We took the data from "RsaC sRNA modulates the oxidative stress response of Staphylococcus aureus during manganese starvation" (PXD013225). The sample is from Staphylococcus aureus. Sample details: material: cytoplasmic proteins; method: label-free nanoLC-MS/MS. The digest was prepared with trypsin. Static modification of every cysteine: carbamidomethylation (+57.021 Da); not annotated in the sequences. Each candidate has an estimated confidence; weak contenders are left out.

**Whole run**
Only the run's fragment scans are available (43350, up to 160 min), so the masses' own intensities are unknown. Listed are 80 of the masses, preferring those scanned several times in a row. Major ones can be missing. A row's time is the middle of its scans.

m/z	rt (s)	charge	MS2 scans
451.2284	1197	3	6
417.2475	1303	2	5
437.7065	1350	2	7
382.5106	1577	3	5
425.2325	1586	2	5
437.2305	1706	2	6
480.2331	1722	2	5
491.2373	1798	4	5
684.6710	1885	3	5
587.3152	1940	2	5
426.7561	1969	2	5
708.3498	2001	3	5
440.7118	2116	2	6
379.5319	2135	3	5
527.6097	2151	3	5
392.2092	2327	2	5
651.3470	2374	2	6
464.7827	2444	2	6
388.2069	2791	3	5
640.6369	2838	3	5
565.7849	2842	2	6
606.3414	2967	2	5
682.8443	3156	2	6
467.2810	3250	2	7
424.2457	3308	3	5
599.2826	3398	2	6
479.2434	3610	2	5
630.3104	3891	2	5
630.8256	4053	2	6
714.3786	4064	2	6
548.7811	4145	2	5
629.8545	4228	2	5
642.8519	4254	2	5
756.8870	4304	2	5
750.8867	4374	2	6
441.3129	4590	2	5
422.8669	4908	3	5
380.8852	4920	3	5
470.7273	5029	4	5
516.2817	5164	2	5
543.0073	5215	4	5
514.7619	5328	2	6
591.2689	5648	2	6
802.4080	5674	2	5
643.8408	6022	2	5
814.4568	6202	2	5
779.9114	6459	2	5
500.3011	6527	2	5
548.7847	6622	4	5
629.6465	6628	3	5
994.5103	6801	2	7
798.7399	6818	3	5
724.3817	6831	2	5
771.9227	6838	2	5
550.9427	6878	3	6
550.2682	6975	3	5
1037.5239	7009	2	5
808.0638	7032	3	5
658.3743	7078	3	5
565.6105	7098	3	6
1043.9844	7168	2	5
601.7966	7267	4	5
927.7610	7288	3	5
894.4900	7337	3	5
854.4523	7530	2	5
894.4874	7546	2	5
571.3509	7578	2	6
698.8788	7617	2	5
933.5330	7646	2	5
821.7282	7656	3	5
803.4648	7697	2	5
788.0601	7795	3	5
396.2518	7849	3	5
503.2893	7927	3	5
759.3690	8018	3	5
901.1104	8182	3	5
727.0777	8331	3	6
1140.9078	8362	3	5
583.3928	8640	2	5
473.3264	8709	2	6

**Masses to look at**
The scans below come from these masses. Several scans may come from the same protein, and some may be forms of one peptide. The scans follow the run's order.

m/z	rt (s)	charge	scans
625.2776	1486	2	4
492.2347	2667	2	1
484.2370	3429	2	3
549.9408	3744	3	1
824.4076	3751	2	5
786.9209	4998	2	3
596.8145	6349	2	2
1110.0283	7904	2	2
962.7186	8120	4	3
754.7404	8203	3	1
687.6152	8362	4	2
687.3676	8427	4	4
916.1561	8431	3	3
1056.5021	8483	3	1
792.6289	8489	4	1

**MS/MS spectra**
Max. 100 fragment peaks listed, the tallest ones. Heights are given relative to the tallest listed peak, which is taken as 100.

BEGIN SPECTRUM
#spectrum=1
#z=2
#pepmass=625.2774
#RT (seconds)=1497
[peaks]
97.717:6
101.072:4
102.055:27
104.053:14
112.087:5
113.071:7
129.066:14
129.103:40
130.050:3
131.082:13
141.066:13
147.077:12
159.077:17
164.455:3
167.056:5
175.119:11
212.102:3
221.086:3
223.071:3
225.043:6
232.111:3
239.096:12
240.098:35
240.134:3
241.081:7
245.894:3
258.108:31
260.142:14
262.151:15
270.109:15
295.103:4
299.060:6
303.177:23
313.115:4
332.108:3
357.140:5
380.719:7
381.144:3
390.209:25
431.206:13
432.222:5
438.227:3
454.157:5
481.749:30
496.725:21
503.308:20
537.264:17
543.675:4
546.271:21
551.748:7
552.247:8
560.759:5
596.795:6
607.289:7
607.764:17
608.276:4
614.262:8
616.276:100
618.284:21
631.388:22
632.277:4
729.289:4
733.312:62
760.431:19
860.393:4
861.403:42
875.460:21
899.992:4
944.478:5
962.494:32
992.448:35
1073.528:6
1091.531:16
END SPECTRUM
Fragment assignments:
616.276: parent-18^2+
733.312: y6
861.403: y7
992.448: y8
240.098: b2-18
258.108: b2
102.055: a1
303.177: y2
618.284: y5
496.725: y8^2+
104.053: imm(M)
260.142: internal MK
431.206: y7^2+
175.119: y1
614.262: b5-18
552.247: y9-17^2+
241.081: b2-17
551.748: y9-18^2+
432.222: y3
112.087: imm(R-17)
560.759: y9^2+
729.289: b6-18
632.277: b5
101.072: imm(Q)
First choice: EQMKDDAEQR
Posterior probability: 0.99
Protein: Trigger factor (tig, P66934)
Apparently also in the isolation window: GTESDEKIQSR, 2+, precursor 625.30. Ions: b2 159.077, y2 262.151, y3 390.209, y5 631.388, y6 760.431, y7 875.460, y8 962.494, y9 1091.531

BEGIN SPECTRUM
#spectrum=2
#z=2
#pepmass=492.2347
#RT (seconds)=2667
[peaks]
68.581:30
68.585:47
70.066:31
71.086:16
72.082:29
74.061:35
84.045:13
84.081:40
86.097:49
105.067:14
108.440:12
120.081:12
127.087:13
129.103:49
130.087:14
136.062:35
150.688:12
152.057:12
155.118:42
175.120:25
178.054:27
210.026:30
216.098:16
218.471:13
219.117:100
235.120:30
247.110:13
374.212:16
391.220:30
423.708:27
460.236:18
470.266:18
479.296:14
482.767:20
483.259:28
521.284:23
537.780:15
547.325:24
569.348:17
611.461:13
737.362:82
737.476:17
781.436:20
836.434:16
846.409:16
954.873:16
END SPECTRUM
Fragment assignments:
219.117: a2
737.362: y6
72.082: imm(V)
175.120: y1
521.284: y4
460.236: parent-64^2+
374.212: y3
836.434: y7
247.110: b2
84.045: imm(E-18)
120.081: imm(F)
First choice: M[Oxidation]VSEFAQR
Posterior probability: 0.99
Protein: Trigger factor (tig, P66934)

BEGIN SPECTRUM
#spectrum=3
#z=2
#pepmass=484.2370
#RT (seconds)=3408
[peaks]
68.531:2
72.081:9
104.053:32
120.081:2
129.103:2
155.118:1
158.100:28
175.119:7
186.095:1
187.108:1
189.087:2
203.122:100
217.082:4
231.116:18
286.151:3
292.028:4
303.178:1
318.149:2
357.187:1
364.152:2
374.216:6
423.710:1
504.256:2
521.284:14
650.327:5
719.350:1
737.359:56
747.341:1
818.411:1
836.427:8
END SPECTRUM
Compared with scan 2, this peptide measures about 16.00 Da lighter. The peaks in common include that scan's y1, y3, y4, y6 and y7. Shifted by that mass: that scan's b2 to 231.116.
Fragment assignments:
203.122: a2
737.359: y6
104.053: imm(M)
231.116: b2
521.284: y4
72.081: imm(V)
836.427: y7
175.119: y1
374.216: y3
650.327: y5
217.082: internal SE
286.151: y2-17
189.087: internal SE-28
364.152: internal SEF
318.149: b3
120.081: imm(F)
504.256: y4-17
357.187: y3-17
187.108: internal VS
303.178: y2
818.411: y7-18
719.350: y6-18
First choice: MVSEFAQR
Posterior probability: 0.99
Protein: Trigger factor (tig, P66934)

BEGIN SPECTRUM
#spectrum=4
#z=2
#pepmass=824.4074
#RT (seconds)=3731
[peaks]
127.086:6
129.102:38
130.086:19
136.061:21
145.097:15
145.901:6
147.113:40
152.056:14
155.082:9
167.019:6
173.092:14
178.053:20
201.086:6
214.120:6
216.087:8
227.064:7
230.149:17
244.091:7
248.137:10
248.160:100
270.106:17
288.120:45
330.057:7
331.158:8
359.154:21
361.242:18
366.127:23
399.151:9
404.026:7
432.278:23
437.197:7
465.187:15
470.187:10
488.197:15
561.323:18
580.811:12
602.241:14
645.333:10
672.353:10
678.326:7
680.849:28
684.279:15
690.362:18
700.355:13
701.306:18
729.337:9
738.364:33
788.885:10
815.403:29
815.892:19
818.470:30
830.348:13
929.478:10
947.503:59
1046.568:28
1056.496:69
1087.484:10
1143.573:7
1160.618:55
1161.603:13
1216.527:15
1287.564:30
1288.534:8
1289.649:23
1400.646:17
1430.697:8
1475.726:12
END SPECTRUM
Fragment assignments:
248.160: y2
947.503: y8
1160.618: y10
288.120: b3
147.113: y1
129.102: y1-18
738.364: y13^2+
818.470: y7
1287.564: b12
815.403: parent-18^2+
680.849: y12^2+
1046.568: y9
432.278: y4
1289.649: y11
359.154: b4
130.086: y1-17
815.892: parent-17^2+
690.362: y6
361.242: y3
561.323: y5
701.306: b7
1400.646: b13
270.106: b3-18
230.149: y2-18
145.097: a2
488.197: b5
1216.527: b11
684.279: b7-17
602.241: b6
173.092: b2
830.348: b8
1475.726: y13
580.811: y10^2+
788.885: y14^2+
645.333: y11^2+
1087.484: b10
929.478: y8-18
672.353: y6-18
470.187: b5-18
155.082: b2-18
331.158: a4
1143.573: y10-17
244.091: internal EN
201.086: internal AE
First choice: ATDAENVEKEEAITK
Posterior probability: 0.99
Protein: Trigger factor (tig, P66934)

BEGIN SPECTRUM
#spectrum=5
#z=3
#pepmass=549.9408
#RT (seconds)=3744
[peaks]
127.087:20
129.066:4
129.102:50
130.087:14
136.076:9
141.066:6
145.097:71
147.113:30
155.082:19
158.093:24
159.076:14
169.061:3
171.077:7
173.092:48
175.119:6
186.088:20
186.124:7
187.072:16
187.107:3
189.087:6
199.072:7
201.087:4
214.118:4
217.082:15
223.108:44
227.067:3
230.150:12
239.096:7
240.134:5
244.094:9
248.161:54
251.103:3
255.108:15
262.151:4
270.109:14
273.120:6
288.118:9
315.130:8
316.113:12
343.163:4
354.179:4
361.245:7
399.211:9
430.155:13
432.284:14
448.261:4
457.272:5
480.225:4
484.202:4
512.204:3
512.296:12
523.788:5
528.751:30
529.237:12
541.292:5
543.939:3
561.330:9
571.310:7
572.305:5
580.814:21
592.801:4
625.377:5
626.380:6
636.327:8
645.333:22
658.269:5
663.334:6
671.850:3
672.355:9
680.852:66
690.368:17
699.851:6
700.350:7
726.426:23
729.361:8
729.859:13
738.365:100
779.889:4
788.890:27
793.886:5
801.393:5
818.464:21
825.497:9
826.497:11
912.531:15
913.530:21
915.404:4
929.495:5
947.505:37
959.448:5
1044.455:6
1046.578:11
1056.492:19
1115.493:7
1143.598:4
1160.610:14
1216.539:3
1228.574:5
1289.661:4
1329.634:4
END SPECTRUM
Same neutral mass as scan 4, at another charge and at about the same time. Recurring here: scan 4's y9, y10, y10^2+, y11, y11^2+, y12^2+, y13^2+ and y14^2+.
Fragment assignments:
738.365: y13^2+
145.097: a2
680.852: y12^2+
248.161: y2
129.102: y1-18
173.092: b2
947.505: y8
147.113: y1
788.890: y14^2+
645.333: y11^2+
818.464: y7
580.814: y10^2+
155.082: b2-18
690.368: y6
187.072: internal DA
217.082: internal TD
130.087: y1-17
1160.610: y10
270.109: b3-18
432.284: y4
159.076: internal DA-28
729.859: y13-17^2+
430.155: internal DAEN
230.150: y2-18
316.113: internal DAE
1046.578: y9
288.118: b3
244.094: internal EN
672.355: y6-18
561.330: y5
729.361: y13-18^2+
636.327: y11-18^2+
315.130: internal AEN
361.245: y3
186.124: internal NV-28
199.072: internal TD-18
189.087: internal TD-28
523.788: y9^2+
929.495: y8-18
1289.661: y11
201.087: internal AE
1143.598: y10-17
214.118: internal NV
779.889: y14-18^2+
343.163: internal ENV
671.850: y12-18^2+
543.939: parent-18^3+
1216.539: b11
First choice: ATDAENVEKEEAITK
Posterior probability: 0.99
Protein: Trigger factor (tig, P66934)

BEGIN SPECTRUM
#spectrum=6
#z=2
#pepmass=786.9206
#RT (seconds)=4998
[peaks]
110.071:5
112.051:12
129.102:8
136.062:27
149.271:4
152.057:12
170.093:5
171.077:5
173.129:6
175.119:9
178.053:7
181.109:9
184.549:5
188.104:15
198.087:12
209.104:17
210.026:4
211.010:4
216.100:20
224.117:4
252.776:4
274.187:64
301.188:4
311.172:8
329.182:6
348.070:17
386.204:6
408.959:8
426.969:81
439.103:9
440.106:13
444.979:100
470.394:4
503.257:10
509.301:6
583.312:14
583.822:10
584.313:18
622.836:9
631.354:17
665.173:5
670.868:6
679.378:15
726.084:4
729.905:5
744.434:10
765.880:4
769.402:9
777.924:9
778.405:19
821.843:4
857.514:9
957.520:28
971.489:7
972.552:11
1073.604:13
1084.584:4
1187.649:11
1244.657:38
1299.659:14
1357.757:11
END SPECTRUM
Fragment assignments:
274.187: y2
1244.657: y11
216.100: b2
778.405: parent-17^2+
584.313: b11-17^2+
631.354: y5
679.378: y12^2+
188.104: a2
1299.659: b12
1073.604: y9
198.087: b2-18
1357.757: y12
972.552: y8
1187.649: y10
744.434: y6
503.257: y4
583.822: b11-18^2+
857.514: y7
622.836: y11^2+
175.119: y1
777.924: parent-18^2+
311.172: b3-18
386.204: b4
670.868: y12-17^2+
329.182: b3
729.905: y13^2+
301.188: a3
First choice: NTLGNTDIIKNDVR
Posterior probability: 0.99
Protein: Trigger factor (tig, P66934)

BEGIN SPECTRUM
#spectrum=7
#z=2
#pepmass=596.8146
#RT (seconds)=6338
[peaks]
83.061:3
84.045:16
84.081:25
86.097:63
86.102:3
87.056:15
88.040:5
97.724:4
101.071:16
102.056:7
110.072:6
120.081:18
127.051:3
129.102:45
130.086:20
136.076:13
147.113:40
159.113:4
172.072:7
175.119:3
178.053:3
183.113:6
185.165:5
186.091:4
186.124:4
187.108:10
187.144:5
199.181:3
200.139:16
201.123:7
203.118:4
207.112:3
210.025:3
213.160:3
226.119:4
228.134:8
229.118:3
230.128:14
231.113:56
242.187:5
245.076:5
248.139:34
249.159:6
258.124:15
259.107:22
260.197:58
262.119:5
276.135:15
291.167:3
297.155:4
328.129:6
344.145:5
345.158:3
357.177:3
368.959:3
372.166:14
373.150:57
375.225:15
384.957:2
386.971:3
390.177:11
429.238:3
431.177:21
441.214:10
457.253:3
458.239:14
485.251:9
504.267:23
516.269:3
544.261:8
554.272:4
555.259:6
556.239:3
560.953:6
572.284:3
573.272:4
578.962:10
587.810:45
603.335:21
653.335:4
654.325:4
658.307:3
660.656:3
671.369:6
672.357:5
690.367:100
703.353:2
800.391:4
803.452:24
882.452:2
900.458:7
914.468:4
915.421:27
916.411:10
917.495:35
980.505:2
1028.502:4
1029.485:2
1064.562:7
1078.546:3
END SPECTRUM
Fragment assignments:
690.367: y6
86.097: imm(L/I)
260.197: y2
373.150: b3-17
587.810: parent-18^2+
129.102: y1-18
147.113: y1
917.495: y8
248.139: a2
915.421: b8-18
84.081: imm(K-17)
803.452: y7
504.267: y4
259.107: b2-17
431.177: internal SVED
603.335: y5
130.086: y1-17
120.081: imm(F)
101.071: a1
84.045: imm(E-18)
200.139: internal NI-28
375.225: y3
87.056: imm(N)
276.135: b2
258.124: b2-18
372.166: b3-18
390.177: b3
916.411: b8-17
187.108: internal SV
485.251: b4-18
228.134: internal NI
1064.562: y9
102.056: imm(E)
201.123: internal IS
183.113: internal IS-18
245.076: internal ED
344.145: internal VED
88.040: imm(D)
262.119: internal FN
242.187: y2-18
672.357: y6-18
573.272: b5-17
159.113: internal SV-28
800.391: b7-18
1028.502: b9-18
429.238: internal ISVE
572.284: b5-18
229.118: internal VE
1029.485: b9-17
First choice: QFNISVEDIK
Posterior probability: 0.99
Protein: Trigger factor (tig, P66934)

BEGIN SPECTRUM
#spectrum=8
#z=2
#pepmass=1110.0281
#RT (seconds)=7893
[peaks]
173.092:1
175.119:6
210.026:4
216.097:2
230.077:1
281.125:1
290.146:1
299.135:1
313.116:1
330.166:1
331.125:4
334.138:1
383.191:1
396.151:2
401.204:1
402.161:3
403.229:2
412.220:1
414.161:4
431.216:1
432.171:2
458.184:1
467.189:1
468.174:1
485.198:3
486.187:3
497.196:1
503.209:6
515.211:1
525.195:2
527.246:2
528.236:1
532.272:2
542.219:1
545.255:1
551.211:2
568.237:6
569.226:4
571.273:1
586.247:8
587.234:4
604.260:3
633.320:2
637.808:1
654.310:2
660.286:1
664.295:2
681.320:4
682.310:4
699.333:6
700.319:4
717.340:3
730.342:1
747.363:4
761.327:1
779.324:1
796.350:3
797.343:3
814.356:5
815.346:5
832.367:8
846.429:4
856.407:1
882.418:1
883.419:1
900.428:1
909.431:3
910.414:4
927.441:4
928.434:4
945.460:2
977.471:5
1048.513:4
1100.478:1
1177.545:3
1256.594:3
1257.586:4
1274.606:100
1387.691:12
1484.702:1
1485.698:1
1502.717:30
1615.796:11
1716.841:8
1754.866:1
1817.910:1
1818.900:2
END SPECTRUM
Fragment assignments:
1274.606: y11
1502.717: y13
1387.691: y12
1615.796: y14
1716.841: y15
586.247: b6-18
832.367: b8
699.333: b7-18
175.119: y1
503.209: b5
814.356: b8-18
815.346: b8-17
977.471: y8
747.363: y6
1048.513: y9
1257.586: y11-17
331.125: internal TDN
587.234: b6-17
846.429: y7
928.434: b9-17
700.319: b7-17
927.441: b9-18
604.260: b6
485.198: b5-18
402.161: b4
1256.594: y11-18
1177.545: y10
717.340: b7
486.187: b5-17
633.320: y5
945.460: b9
1818.900: y16 M+1
216.097: internal NT
432.171: internal TDNT
403.229: y3
532.272: y4
173.092: b2
1485.698: y13-17
313.116: internal TDN-18
330.166: internal TID
637.808: y11^2+
230.077: internal DN
431.216: internal TTID
1484.702: y13-18
1817.910: y16
290.146: y2
730.342: y6-17
First choice: ATDNTTIDIPEAMVNTELDR
Posterior probability: 0.99
Protein: Trigger factor (tig, P66934)

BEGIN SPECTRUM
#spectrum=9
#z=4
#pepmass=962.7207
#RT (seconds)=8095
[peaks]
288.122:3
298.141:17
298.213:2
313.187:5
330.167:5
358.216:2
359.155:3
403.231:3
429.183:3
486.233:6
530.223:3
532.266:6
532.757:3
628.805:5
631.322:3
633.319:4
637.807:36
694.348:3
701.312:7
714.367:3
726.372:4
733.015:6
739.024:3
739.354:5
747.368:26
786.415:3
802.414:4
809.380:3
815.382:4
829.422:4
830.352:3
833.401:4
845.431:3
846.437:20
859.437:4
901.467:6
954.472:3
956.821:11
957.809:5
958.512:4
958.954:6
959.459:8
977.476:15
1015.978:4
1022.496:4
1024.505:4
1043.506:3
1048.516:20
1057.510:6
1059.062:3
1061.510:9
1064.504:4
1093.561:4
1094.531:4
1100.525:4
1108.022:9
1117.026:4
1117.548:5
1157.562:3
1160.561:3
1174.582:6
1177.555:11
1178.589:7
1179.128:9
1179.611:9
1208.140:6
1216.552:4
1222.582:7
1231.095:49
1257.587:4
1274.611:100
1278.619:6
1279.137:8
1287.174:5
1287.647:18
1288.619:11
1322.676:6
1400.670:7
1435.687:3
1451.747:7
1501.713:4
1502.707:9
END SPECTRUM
Against scan 8, the neutral mass is about 1628.81 Da heavier. Shared peaks include scan 8's y6, y7, y8, y9, y10, y11, y11^2+ and y13.
Fragment assignments:
1274.611: y11
1231.095: b23^2+
637.807: y11^2+
747.368: y6
846.437: y7
1048.516: y9
1287.647: b24^2+
298.141: internal PEA
977.476: y8
1177.555: y10
1108.022: b21-18^2+
1502.707: y13
959.459: y8-18
1400.670: b13
1222.582: b23-17^2+
701.312: b7
1057.510: b20-18^2+
1278.619: b24-18^2+
532.266: y4
958.954: b18^2+
628.805: y11-18^2+
330.167: internal TID
957.809: b27^3+
1257.587: y11-17
1501.713: b14
633.319: y5
1216.552: b11
1117.026: b21^2+
1015.978: b19^2+
359.155: b4
429.183: internal PEAM
403.231: y3
830.352: b8
694.348: y12^2+
288.122: b3
First choice: ATDAENVEKEEAITKATDNTTIDIPEAMVNTELDR
Posterior probability: 0.90
Protein: Trigger factor (tig, P66934)

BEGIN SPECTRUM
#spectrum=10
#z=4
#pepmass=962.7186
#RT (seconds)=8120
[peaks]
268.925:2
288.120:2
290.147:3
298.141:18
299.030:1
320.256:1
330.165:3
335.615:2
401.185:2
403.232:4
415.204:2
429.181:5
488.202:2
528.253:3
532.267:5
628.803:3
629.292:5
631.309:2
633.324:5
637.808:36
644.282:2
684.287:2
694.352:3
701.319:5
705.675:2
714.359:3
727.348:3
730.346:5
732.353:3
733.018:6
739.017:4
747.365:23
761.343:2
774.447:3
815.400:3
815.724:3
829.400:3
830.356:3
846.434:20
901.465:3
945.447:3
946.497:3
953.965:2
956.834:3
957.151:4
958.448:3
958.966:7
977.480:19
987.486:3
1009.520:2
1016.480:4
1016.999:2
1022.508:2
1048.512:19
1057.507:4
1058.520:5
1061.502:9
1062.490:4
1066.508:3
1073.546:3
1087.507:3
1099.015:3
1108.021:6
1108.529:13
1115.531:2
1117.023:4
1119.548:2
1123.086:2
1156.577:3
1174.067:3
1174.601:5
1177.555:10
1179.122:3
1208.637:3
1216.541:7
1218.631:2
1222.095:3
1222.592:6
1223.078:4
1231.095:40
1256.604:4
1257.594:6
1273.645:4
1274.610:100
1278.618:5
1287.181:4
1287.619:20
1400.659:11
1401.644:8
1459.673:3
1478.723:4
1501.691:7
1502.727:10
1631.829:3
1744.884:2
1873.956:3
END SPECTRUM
The same precursor as scan 9 and at about the same time. The peaks in common include scan 9's y7, y8, y9, y10, y11, y11^2+, y12^2+ and y13.
Fragment assignments:
1274.610: y11
1231.095: b23^2+
637.808: y11^2+
747.365: y6
846.434: y7
1287.619: b24^2+
977.480: y8
1048.512: y9
298.141: internal PEA
1108.529: b21-17^2+
1400.659: b13
1177.555: y10
1502.727: y13
958.966: b18^2+
1216.541: b11
1501.691: b14
1222.592: b23-17^2+
1108.021: b21-18^2+
1257.594: y11-17
633.324: y5
701.319: b7
532.267: y4
1278.618: b24-18^2+
629.292: y11-17^2+
429.181: internal PEAM
730.346: y6-17
1057.507: b20-18^2+
1117.023: b21^2+
1256.604: y11-18
403.232: y3
830.356: b8
1066.508: b20^2+
815.400: b15^2+
829.400: y7-17
1174.067: y21^2+
528.253: internal PEAMV
694.352: y12^2+
1087.507: b10
1222.095: b23-18^2+
290.147: y2
330.165: internal TID
958.448: b9
628.803: y11-18^2+
684.287: b7-17
644.282: b12^2+
288.120: b3
488.202: b5
415.204: y7-17^2+
First choice: ATDAENVEKEEAITKATDNTTIDIPEAMVNTELDR
Posterior probability: 0.99
Protein: Trigger factor (tig, P66934)

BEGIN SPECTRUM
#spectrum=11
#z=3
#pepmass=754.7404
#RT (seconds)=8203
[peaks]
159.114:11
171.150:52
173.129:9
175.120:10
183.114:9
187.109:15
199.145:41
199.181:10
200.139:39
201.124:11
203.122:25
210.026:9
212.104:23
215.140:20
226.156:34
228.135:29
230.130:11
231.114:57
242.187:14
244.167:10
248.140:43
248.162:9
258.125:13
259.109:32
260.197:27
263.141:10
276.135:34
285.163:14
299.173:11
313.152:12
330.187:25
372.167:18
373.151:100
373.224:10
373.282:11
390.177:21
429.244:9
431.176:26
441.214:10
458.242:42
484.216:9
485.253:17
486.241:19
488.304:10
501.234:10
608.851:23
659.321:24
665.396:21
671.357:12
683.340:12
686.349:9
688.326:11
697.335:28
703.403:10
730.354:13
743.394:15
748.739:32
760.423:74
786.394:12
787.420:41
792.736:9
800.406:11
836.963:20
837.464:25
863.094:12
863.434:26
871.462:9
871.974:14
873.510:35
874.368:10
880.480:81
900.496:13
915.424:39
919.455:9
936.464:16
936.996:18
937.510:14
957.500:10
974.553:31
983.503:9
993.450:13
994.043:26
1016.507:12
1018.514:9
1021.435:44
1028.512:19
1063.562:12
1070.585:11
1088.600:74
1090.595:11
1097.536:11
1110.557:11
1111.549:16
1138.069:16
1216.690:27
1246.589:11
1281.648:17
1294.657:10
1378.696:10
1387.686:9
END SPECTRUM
Against scan 7, this peptide measures about 1069.58 Da heavier. The peaks in common include scan 7's b2, b3 and y2. Moved by the same mass: that scan's y1 to 1216.690 (y11 here).
Fragment assignments:
373.151: b3-17
880.480: y16^2+
760.423: y7
1088.600: y10
248.140: a2
787.420: y14^2+
200.139: internal NI-28
915.424: b8-18
873.510: y8
276.135: b2
259.109: b2-17
748.739: parent-18^3+
974.553: y9
228.135: internal NI
260.197: y2
1216.690: y11
431.176: internal SVED
994.043: y18^2+
837.464: y15^2+ M+1
608.851: y11^2+
390.177: b3
665.396: y12^2+
215.140: internal TL
836.963: y15^2+
486.241: b4-17
1028.512: b9-18
372.167: b3-18
485.253: b4-18
936.464: b17-18^2+
743.394: y7-17
187.109: internal SV
871.974: y16-17^2+
242.187: y2-18
258.125: b2-18
671.357: b6-18
1070.585: y10-18
800.406: b7-18
373.282: y3
159.114: internal SV-28
201.124: internal IS
488.304: y4
703.403: y6
183.114: internal IS-18
686.349: b12-18^2+
173.129: internal IS-28
871.462: y16-18^2+
First choice: QFNISVEDIKNTLGNTDIIK
Posterior probability: 0.99
Protein: Trigger factor (tig, P66934)

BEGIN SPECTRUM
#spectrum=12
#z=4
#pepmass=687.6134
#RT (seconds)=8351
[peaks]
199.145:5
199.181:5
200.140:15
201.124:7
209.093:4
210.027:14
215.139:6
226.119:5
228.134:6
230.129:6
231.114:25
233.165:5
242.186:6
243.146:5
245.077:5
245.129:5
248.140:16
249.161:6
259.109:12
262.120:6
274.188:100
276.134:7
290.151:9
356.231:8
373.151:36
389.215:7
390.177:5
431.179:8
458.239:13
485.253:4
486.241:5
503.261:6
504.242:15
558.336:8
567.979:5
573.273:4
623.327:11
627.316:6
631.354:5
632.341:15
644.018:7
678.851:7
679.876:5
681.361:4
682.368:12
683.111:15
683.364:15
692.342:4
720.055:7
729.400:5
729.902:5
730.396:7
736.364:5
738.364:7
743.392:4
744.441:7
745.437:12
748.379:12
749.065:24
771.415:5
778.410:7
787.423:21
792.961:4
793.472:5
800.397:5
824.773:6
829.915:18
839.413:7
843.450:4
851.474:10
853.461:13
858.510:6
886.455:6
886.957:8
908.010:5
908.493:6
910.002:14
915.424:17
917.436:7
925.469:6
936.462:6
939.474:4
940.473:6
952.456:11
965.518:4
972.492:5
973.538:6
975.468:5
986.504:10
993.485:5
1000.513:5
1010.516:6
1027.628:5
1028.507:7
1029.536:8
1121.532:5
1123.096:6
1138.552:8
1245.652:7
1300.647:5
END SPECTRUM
Relative to scan 11, this peptide measures about 485.23 Da heavier. Shared peaks include that scan's b2 and b3. Moved by the same mass, divided by the ion's charge: scan 11's y2 to 745.437 (y6 here), y3 to 858.510 (y7 here), y4 to 973.538 (y8 here), y7 to 1245.652 (y11 here), y11^2+ to 851.474 (y15^2+ here).
Fragment assignments:
274.188: y2
373.151: b3-17
749.065: y20^3+
787.423: y14^2+
915.424: b8-18
248.140: a2
504.242: y4
200.140: internal NI-28
683.111: parent-18^4+
683.364: parent-17^4+
632.341: y5
745.437: y6
259.109: b2-17
623.327: y11^2+
851.474: y15^2+
431.179: internal SVED
356.231: internal IKN
201.124: internal IS
720.055: y19^3+
644.018: y17^3+
778.410: y14-18^2+
389.215: y3
730.396: y13^2+
1245.652: y11
276.134: b2
1028.507: b9-18
858.510: y7
973.538: y8
242.186: internal IK
936.462: b17-18^2+
824.773: y22^3+
228.134: internal NI
1123.096: y20^2+
503.261: b4
262.120: internal FN
215.139: internal TL
243.146: internal KN
245.077: internal ED
567.979: y15^3+
679.876: y12^2+
486.241: b4-17
908.010: y16^2+
390.177: b3
993.485: b18-17^2+
771.415: b14-18^2+
800.397: b7-18
485.253: b4-18
573.273: b5-17
743.392: b13-17^2+
965.518: y17^2+
First choice: QFNISVEDIKNTLGNTDIIKN[Deamidated]DVR
Posterior probability: 0.98
Protein: Trigger factor (tig, P66934)

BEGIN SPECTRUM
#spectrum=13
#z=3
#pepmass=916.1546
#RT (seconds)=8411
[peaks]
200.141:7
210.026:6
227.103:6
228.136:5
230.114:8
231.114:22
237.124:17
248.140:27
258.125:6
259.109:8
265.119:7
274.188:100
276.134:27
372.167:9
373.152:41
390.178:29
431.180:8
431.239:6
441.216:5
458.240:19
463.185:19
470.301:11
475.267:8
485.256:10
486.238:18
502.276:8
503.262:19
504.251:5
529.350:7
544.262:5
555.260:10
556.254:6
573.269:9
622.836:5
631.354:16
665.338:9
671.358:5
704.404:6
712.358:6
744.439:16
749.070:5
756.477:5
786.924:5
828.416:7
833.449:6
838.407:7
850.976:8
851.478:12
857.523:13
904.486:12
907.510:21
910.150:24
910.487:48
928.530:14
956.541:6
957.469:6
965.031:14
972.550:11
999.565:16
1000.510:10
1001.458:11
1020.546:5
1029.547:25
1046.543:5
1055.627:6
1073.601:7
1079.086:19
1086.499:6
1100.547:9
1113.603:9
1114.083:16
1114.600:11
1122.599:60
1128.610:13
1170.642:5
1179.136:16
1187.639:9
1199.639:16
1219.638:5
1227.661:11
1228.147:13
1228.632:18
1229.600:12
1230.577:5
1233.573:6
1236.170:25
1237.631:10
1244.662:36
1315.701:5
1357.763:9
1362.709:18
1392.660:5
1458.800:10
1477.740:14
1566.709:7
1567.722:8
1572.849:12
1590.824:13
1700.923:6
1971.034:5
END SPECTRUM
Against scan 12, the neutral mass is about 0.98 Da lighter. The peaks in common include scan 12's b2, b3, b4 and y2. Moved by the same mass: scan 12's y5 to 631.354, y6 to 744.439, y7 to 857.523, y8 to 972.550, y11 to 1244.662.
Fragment assignments:
274.188: y2
1122.599: b20^2+
910.487: parent-17^3+
373.152: b3-17
1244.662: y11
390.178: b3
276.134: b2
248.140: a2
1236.170: y22^2+
1029.547: y18^2+
910.150: parent-18^3+
907.510: y16^2+
503.262: b4
1079.086: y19^2+
1228.632: b22-17^2+
486.238: b4-17
1114.083: b20-17^2+
744.439: y6
1179.136: y21^2+
631.354: y5
965.031: y17^2+
857.523: y7
1228.147: b22-18^2+
851.478: y15^2+ M+1
1572.849: y14
972.550: y8
470.301: internal DIIK
1227.661: y22-17^2+
485.256: b4-18
1458.800: y13
1187.639: y10
372.167: b3-18
1113.603: b20-18^2+
1357.763: y12
573.269: b5-17
259.109: b2-17
850.976: y15^2+
431.180: internal SVED
475.267: a4
1073.601: y9
200.141: internal NI-28
828.416: b15-18^2+
258.125: b2-18
1700.923: y15
1170.642: y21-17^2+
622.836: y11^2+
786.924: y14^2+
1020.546: y18-18^2+
671.358: b6-18
228.136: internal NI
First choice: QFNISVEDIKNTLGNTDIIKNDVR
Posterior probability: 0.99
Protein: Trigger factor (tig, P66934)

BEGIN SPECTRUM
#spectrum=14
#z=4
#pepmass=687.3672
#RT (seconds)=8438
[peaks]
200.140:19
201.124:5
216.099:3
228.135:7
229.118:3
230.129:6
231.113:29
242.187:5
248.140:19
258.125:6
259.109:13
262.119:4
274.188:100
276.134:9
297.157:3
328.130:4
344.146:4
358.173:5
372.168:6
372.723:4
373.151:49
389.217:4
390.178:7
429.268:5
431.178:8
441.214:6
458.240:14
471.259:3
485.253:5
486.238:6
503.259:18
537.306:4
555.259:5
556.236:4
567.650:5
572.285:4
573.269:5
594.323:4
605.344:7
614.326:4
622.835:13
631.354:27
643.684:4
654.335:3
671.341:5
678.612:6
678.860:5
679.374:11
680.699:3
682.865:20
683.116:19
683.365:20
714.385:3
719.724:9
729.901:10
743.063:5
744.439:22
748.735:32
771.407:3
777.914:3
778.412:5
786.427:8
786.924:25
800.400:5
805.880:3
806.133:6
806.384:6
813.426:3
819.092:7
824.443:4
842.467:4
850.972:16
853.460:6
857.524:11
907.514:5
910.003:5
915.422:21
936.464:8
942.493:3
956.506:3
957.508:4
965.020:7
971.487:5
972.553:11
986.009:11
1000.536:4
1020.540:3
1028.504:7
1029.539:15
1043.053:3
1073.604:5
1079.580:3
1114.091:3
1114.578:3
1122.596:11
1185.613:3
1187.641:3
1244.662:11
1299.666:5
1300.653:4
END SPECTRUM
Same neutral mass as scan 13, in a different charge state and at about the same time. The peaks in common include that scan's y10, y11, y11^2+, y14^2+, y15^2+, y16^2+, y17^2+ and y18^2+.
Fragment assignments:
274.188: y2
373.151: b3-17
748.735: b20^3+
631.354: y5
786.924: y14^2+
744.439: y6
915.422: b8-18
683.365: parent-17^4+ M+1
682.865: parent-18^4+
683.116: parent-17^4+
248.140: a2
200.140: internal NI-28
503.259: b4
850.972: y15^2+
1029.539: y18^2+
622.835: y11^2+
259.109: b2-17
679.374: y12^2+
972.553: y8
1244.662: y11
1122.596: b20^2+
857.524: y7
729.901: y13^2+
719.724: y19^3+
276.134: b2
786.427: y21^3+
431.178: internal SVED
936.464: b17-18^2+
1028.504: b9-18
390.178: b3
605.344: y16^3+
965.020: y17^2+
228.135: internal NI
486.238: b4-17
372.168: b3-18
258.125: b2-18
778.412: y14-17^2+
1073.604: y9
485.253: b4-18
358.173: internal KND
800.400: b7-18
567.650: y15^3+
907.514: y16^2+
573.269: b5-17
201.124: internal IS
242.187: internal IK
429.268: y7^2+
372.723: y6^2+
262.119: internal FN
572.285: b5-18
389.217: y3
643.684: y17^3+
344.146: internal VED
842.467: y15-17^2+
824.443: y22^3+
537.306: y9^2+
614.326: y5-17
594.323: y10^2+
1114.091: b20-17^2+
956.506: y17-17^2+
777.914: y14-18^2+
771.407: b14-18^2+
216.099: internal NT
1020.540: y18-18^2+
229.118: internal VE
1187.641: y10
471.259: internal DIKN
First choice: QFNISVEDIKNTLGNTDIIKNDVR
Posterior probability: 0.99
Protein: Trigger factor (tig, P66934)

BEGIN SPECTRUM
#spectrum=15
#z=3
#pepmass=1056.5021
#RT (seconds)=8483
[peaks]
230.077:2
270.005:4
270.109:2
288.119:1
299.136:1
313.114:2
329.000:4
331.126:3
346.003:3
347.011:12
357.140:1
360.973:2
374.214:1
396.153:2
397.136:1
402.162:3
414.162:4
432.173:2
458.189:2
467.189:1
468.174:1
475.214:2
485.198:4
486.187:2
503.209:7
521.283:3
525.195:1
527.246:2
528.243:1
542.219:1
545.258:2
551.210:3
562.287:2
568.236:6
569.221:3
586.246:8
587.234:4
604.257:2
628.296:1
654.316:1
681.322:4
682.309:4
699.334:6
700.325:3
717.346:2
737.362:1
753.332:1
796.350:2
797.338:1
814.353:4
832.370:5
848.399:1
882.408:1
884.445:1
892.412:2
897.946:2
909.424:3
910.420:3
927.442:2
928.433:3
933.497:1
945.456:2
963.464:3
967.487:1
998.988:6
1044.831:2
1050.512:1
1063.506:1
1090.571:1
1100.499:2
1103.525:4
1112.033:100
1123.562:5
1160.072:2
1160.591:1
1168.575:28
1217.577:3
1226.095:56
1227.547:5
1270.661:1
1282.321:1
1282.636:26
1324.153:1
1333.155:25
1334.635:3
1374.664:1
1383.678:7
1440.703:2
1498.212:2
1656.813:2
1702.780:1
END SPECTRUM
Compared with scan 8, this peptide measures about 948.44 Da heavier. Shared peaks include scan 8's b4, b5, b6, b7, b8 and b9. Moved by the same mass, divided by the ion's charge: scan 8's y1 to 1123.562 (y9 here), y11^2+ to 1112.033 (y19^2+ here).
Fragment assignments:
1112.033: y19^2+
1226.095: y21^2+
1168.575: y20^2+
1282.636: y22^2+
1333.155: y23^2+
586.246: b6-18
503.209: b5
1383.678: y24^2+
699.334: b7-18
998.988: y17^2+
832.370: b8
1123.562: y9
1103.525: y19-17^2+
485.198: b5-18
587.234: b6-17
814.353: b8-18
331.126: internal TDN
700.325: b7-17
402.162: b4
963.464: y16^2+
928.433: b9-17
1217.577: y21-17^2+
521.283: y4
927.442: b9-18
270.109: b3-18
897.946: y15^2+
562.287: y9^2+
486.187: b5-17
604.257: b6
313.114: internal TDN-18
1440.703: y25^2+
432.173: internal TDNT
1498.212: y26^2+
945.456: b9
230.077: internal DN
717.346: b7
1160.072: y20-17^2+
475.214: a5
1050.512: parent-18^3+
1374.664: y24-18^2+
737.362: y6
1063.506: y18^2+
1324.153: y23-18^2+
288.119: b3
848.399: y14^2+
374.214: y3
First choice: ATDNTTIDIPEAMVNTELDRMVSEFAQR
Posterior probability: 0.99
Protein: Trigger factor (tig, P66934)

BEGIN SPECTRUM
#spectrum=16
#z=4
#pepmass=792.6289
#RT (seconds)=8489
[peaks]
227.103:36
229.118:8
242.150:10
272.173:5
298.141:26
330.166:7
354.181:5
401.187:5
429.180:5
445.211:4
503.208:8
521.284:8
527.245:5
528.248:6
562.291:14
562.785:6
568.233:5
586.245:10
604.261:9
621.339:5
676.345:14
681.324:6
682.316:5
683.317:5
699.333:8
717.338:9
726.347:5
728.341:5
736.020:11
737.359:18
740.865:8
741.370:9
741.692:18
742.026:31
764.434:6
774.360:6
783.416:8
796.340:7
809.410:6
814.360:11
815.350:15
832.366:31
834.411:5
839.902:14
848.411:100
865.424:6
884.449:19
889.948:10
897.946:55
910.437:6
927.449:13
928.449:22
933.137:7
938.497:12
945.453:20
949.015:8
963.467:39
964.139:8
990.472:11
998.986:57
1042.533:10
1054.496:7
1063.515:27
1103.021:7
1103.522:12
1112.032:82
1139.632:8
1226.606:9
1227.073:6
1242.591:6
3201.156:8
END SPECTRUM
The same neutral mass as scan 15, in a different charge state and at about the same time. The peaks in common include scan 15's y6, y9^2+, y14^2+, y15^2+, y16^2+, y17^2+, y18^2+ and y19^2+.
Fragment assignments:
848.411: y14^2+
1112.032: y19^2+
998.986: y17^2+
897.946: y15^2+
963.467: y16^2+
227.103: internal PE
742.026: y19^3+ M+1
832.366: b8
1063.515: y18^2+
298.141: internal PEA
945.453: b9
741.692: y19^3+
737.359: y6
815.350: b8-17
839.902: y14-17^2+
562.291: y9^2+
676.345: y11^2+
927.449: b9-18
1103.522: y19-17^2+
814.360: b8-18
990.472: y17-17^2+
586.245: b6-18
604.261: b6
741.370: y12^2+ M+1
717.338: b7
521.284: y4
740.865: y12^2+
503.208: b5
699.333: b7-18
229.118: internal ID
330.166: internal TID
1103.021: y19-18^2+
1054.496: y18-18^2+
1242.591: b12
528.248: internal PEAMV
429.180: internal PEAM
First choice: ATDNTTIDIPEAMVNTELDRMVSEFAQR
Posterior probability: 0.99
Protein: Trigger factor (tig, P66934)

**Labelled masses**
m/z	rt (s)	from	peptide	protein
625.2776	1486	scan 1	EQMKDDAEQR	tig
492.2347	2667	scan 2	M[Oxidation]VSEFAQR	tig
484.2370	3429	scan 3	MVSEFAQR	tig
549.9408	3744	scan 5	ATDAENVEKEEAITK	tig
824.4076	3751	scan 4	ATDAENVEKEEAITK	tig
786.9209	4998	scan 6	NTLGNTDIIKNDVR	tig
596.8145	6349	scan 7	QFNISVEDIK	tig
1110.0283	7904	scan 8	ATDNTTIDIPEAMVNTELDR	tig
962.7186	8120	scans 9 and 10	ATDAENVEKEEAITKATDNTTIDIPEAMVNTELDR	tig
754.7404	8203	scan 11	QFNISVEDIKNTLGNTDIIK	tig
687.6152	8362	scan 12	QFNISVEDIKNTLGNTDIIKN[Deamidated]DVR	tig
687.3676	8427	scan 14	QFNISVEDIKNTLGNTDIIKNDVR	tig
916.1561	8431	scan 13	QFNISVEDIKNTLGNTDIIKNDVR	tig
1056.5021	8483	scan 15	ATDNTTIDIPEAMVNTELDRMVSEFAQR	tig
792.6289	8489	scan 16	ATDNTTIDIPEAMVNTELDRMVSEFAQR	tig

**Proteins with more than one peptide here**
- Scans 1, 2, 3, 4, 5, 6, 7, 8, 9, 10, 11, 12, 13, 14, 15 and 16: 10 peptides of Trigger factor (tig, P66934). These scans cover residues 281-323, 347-356 and 389-412 of its 433 residues.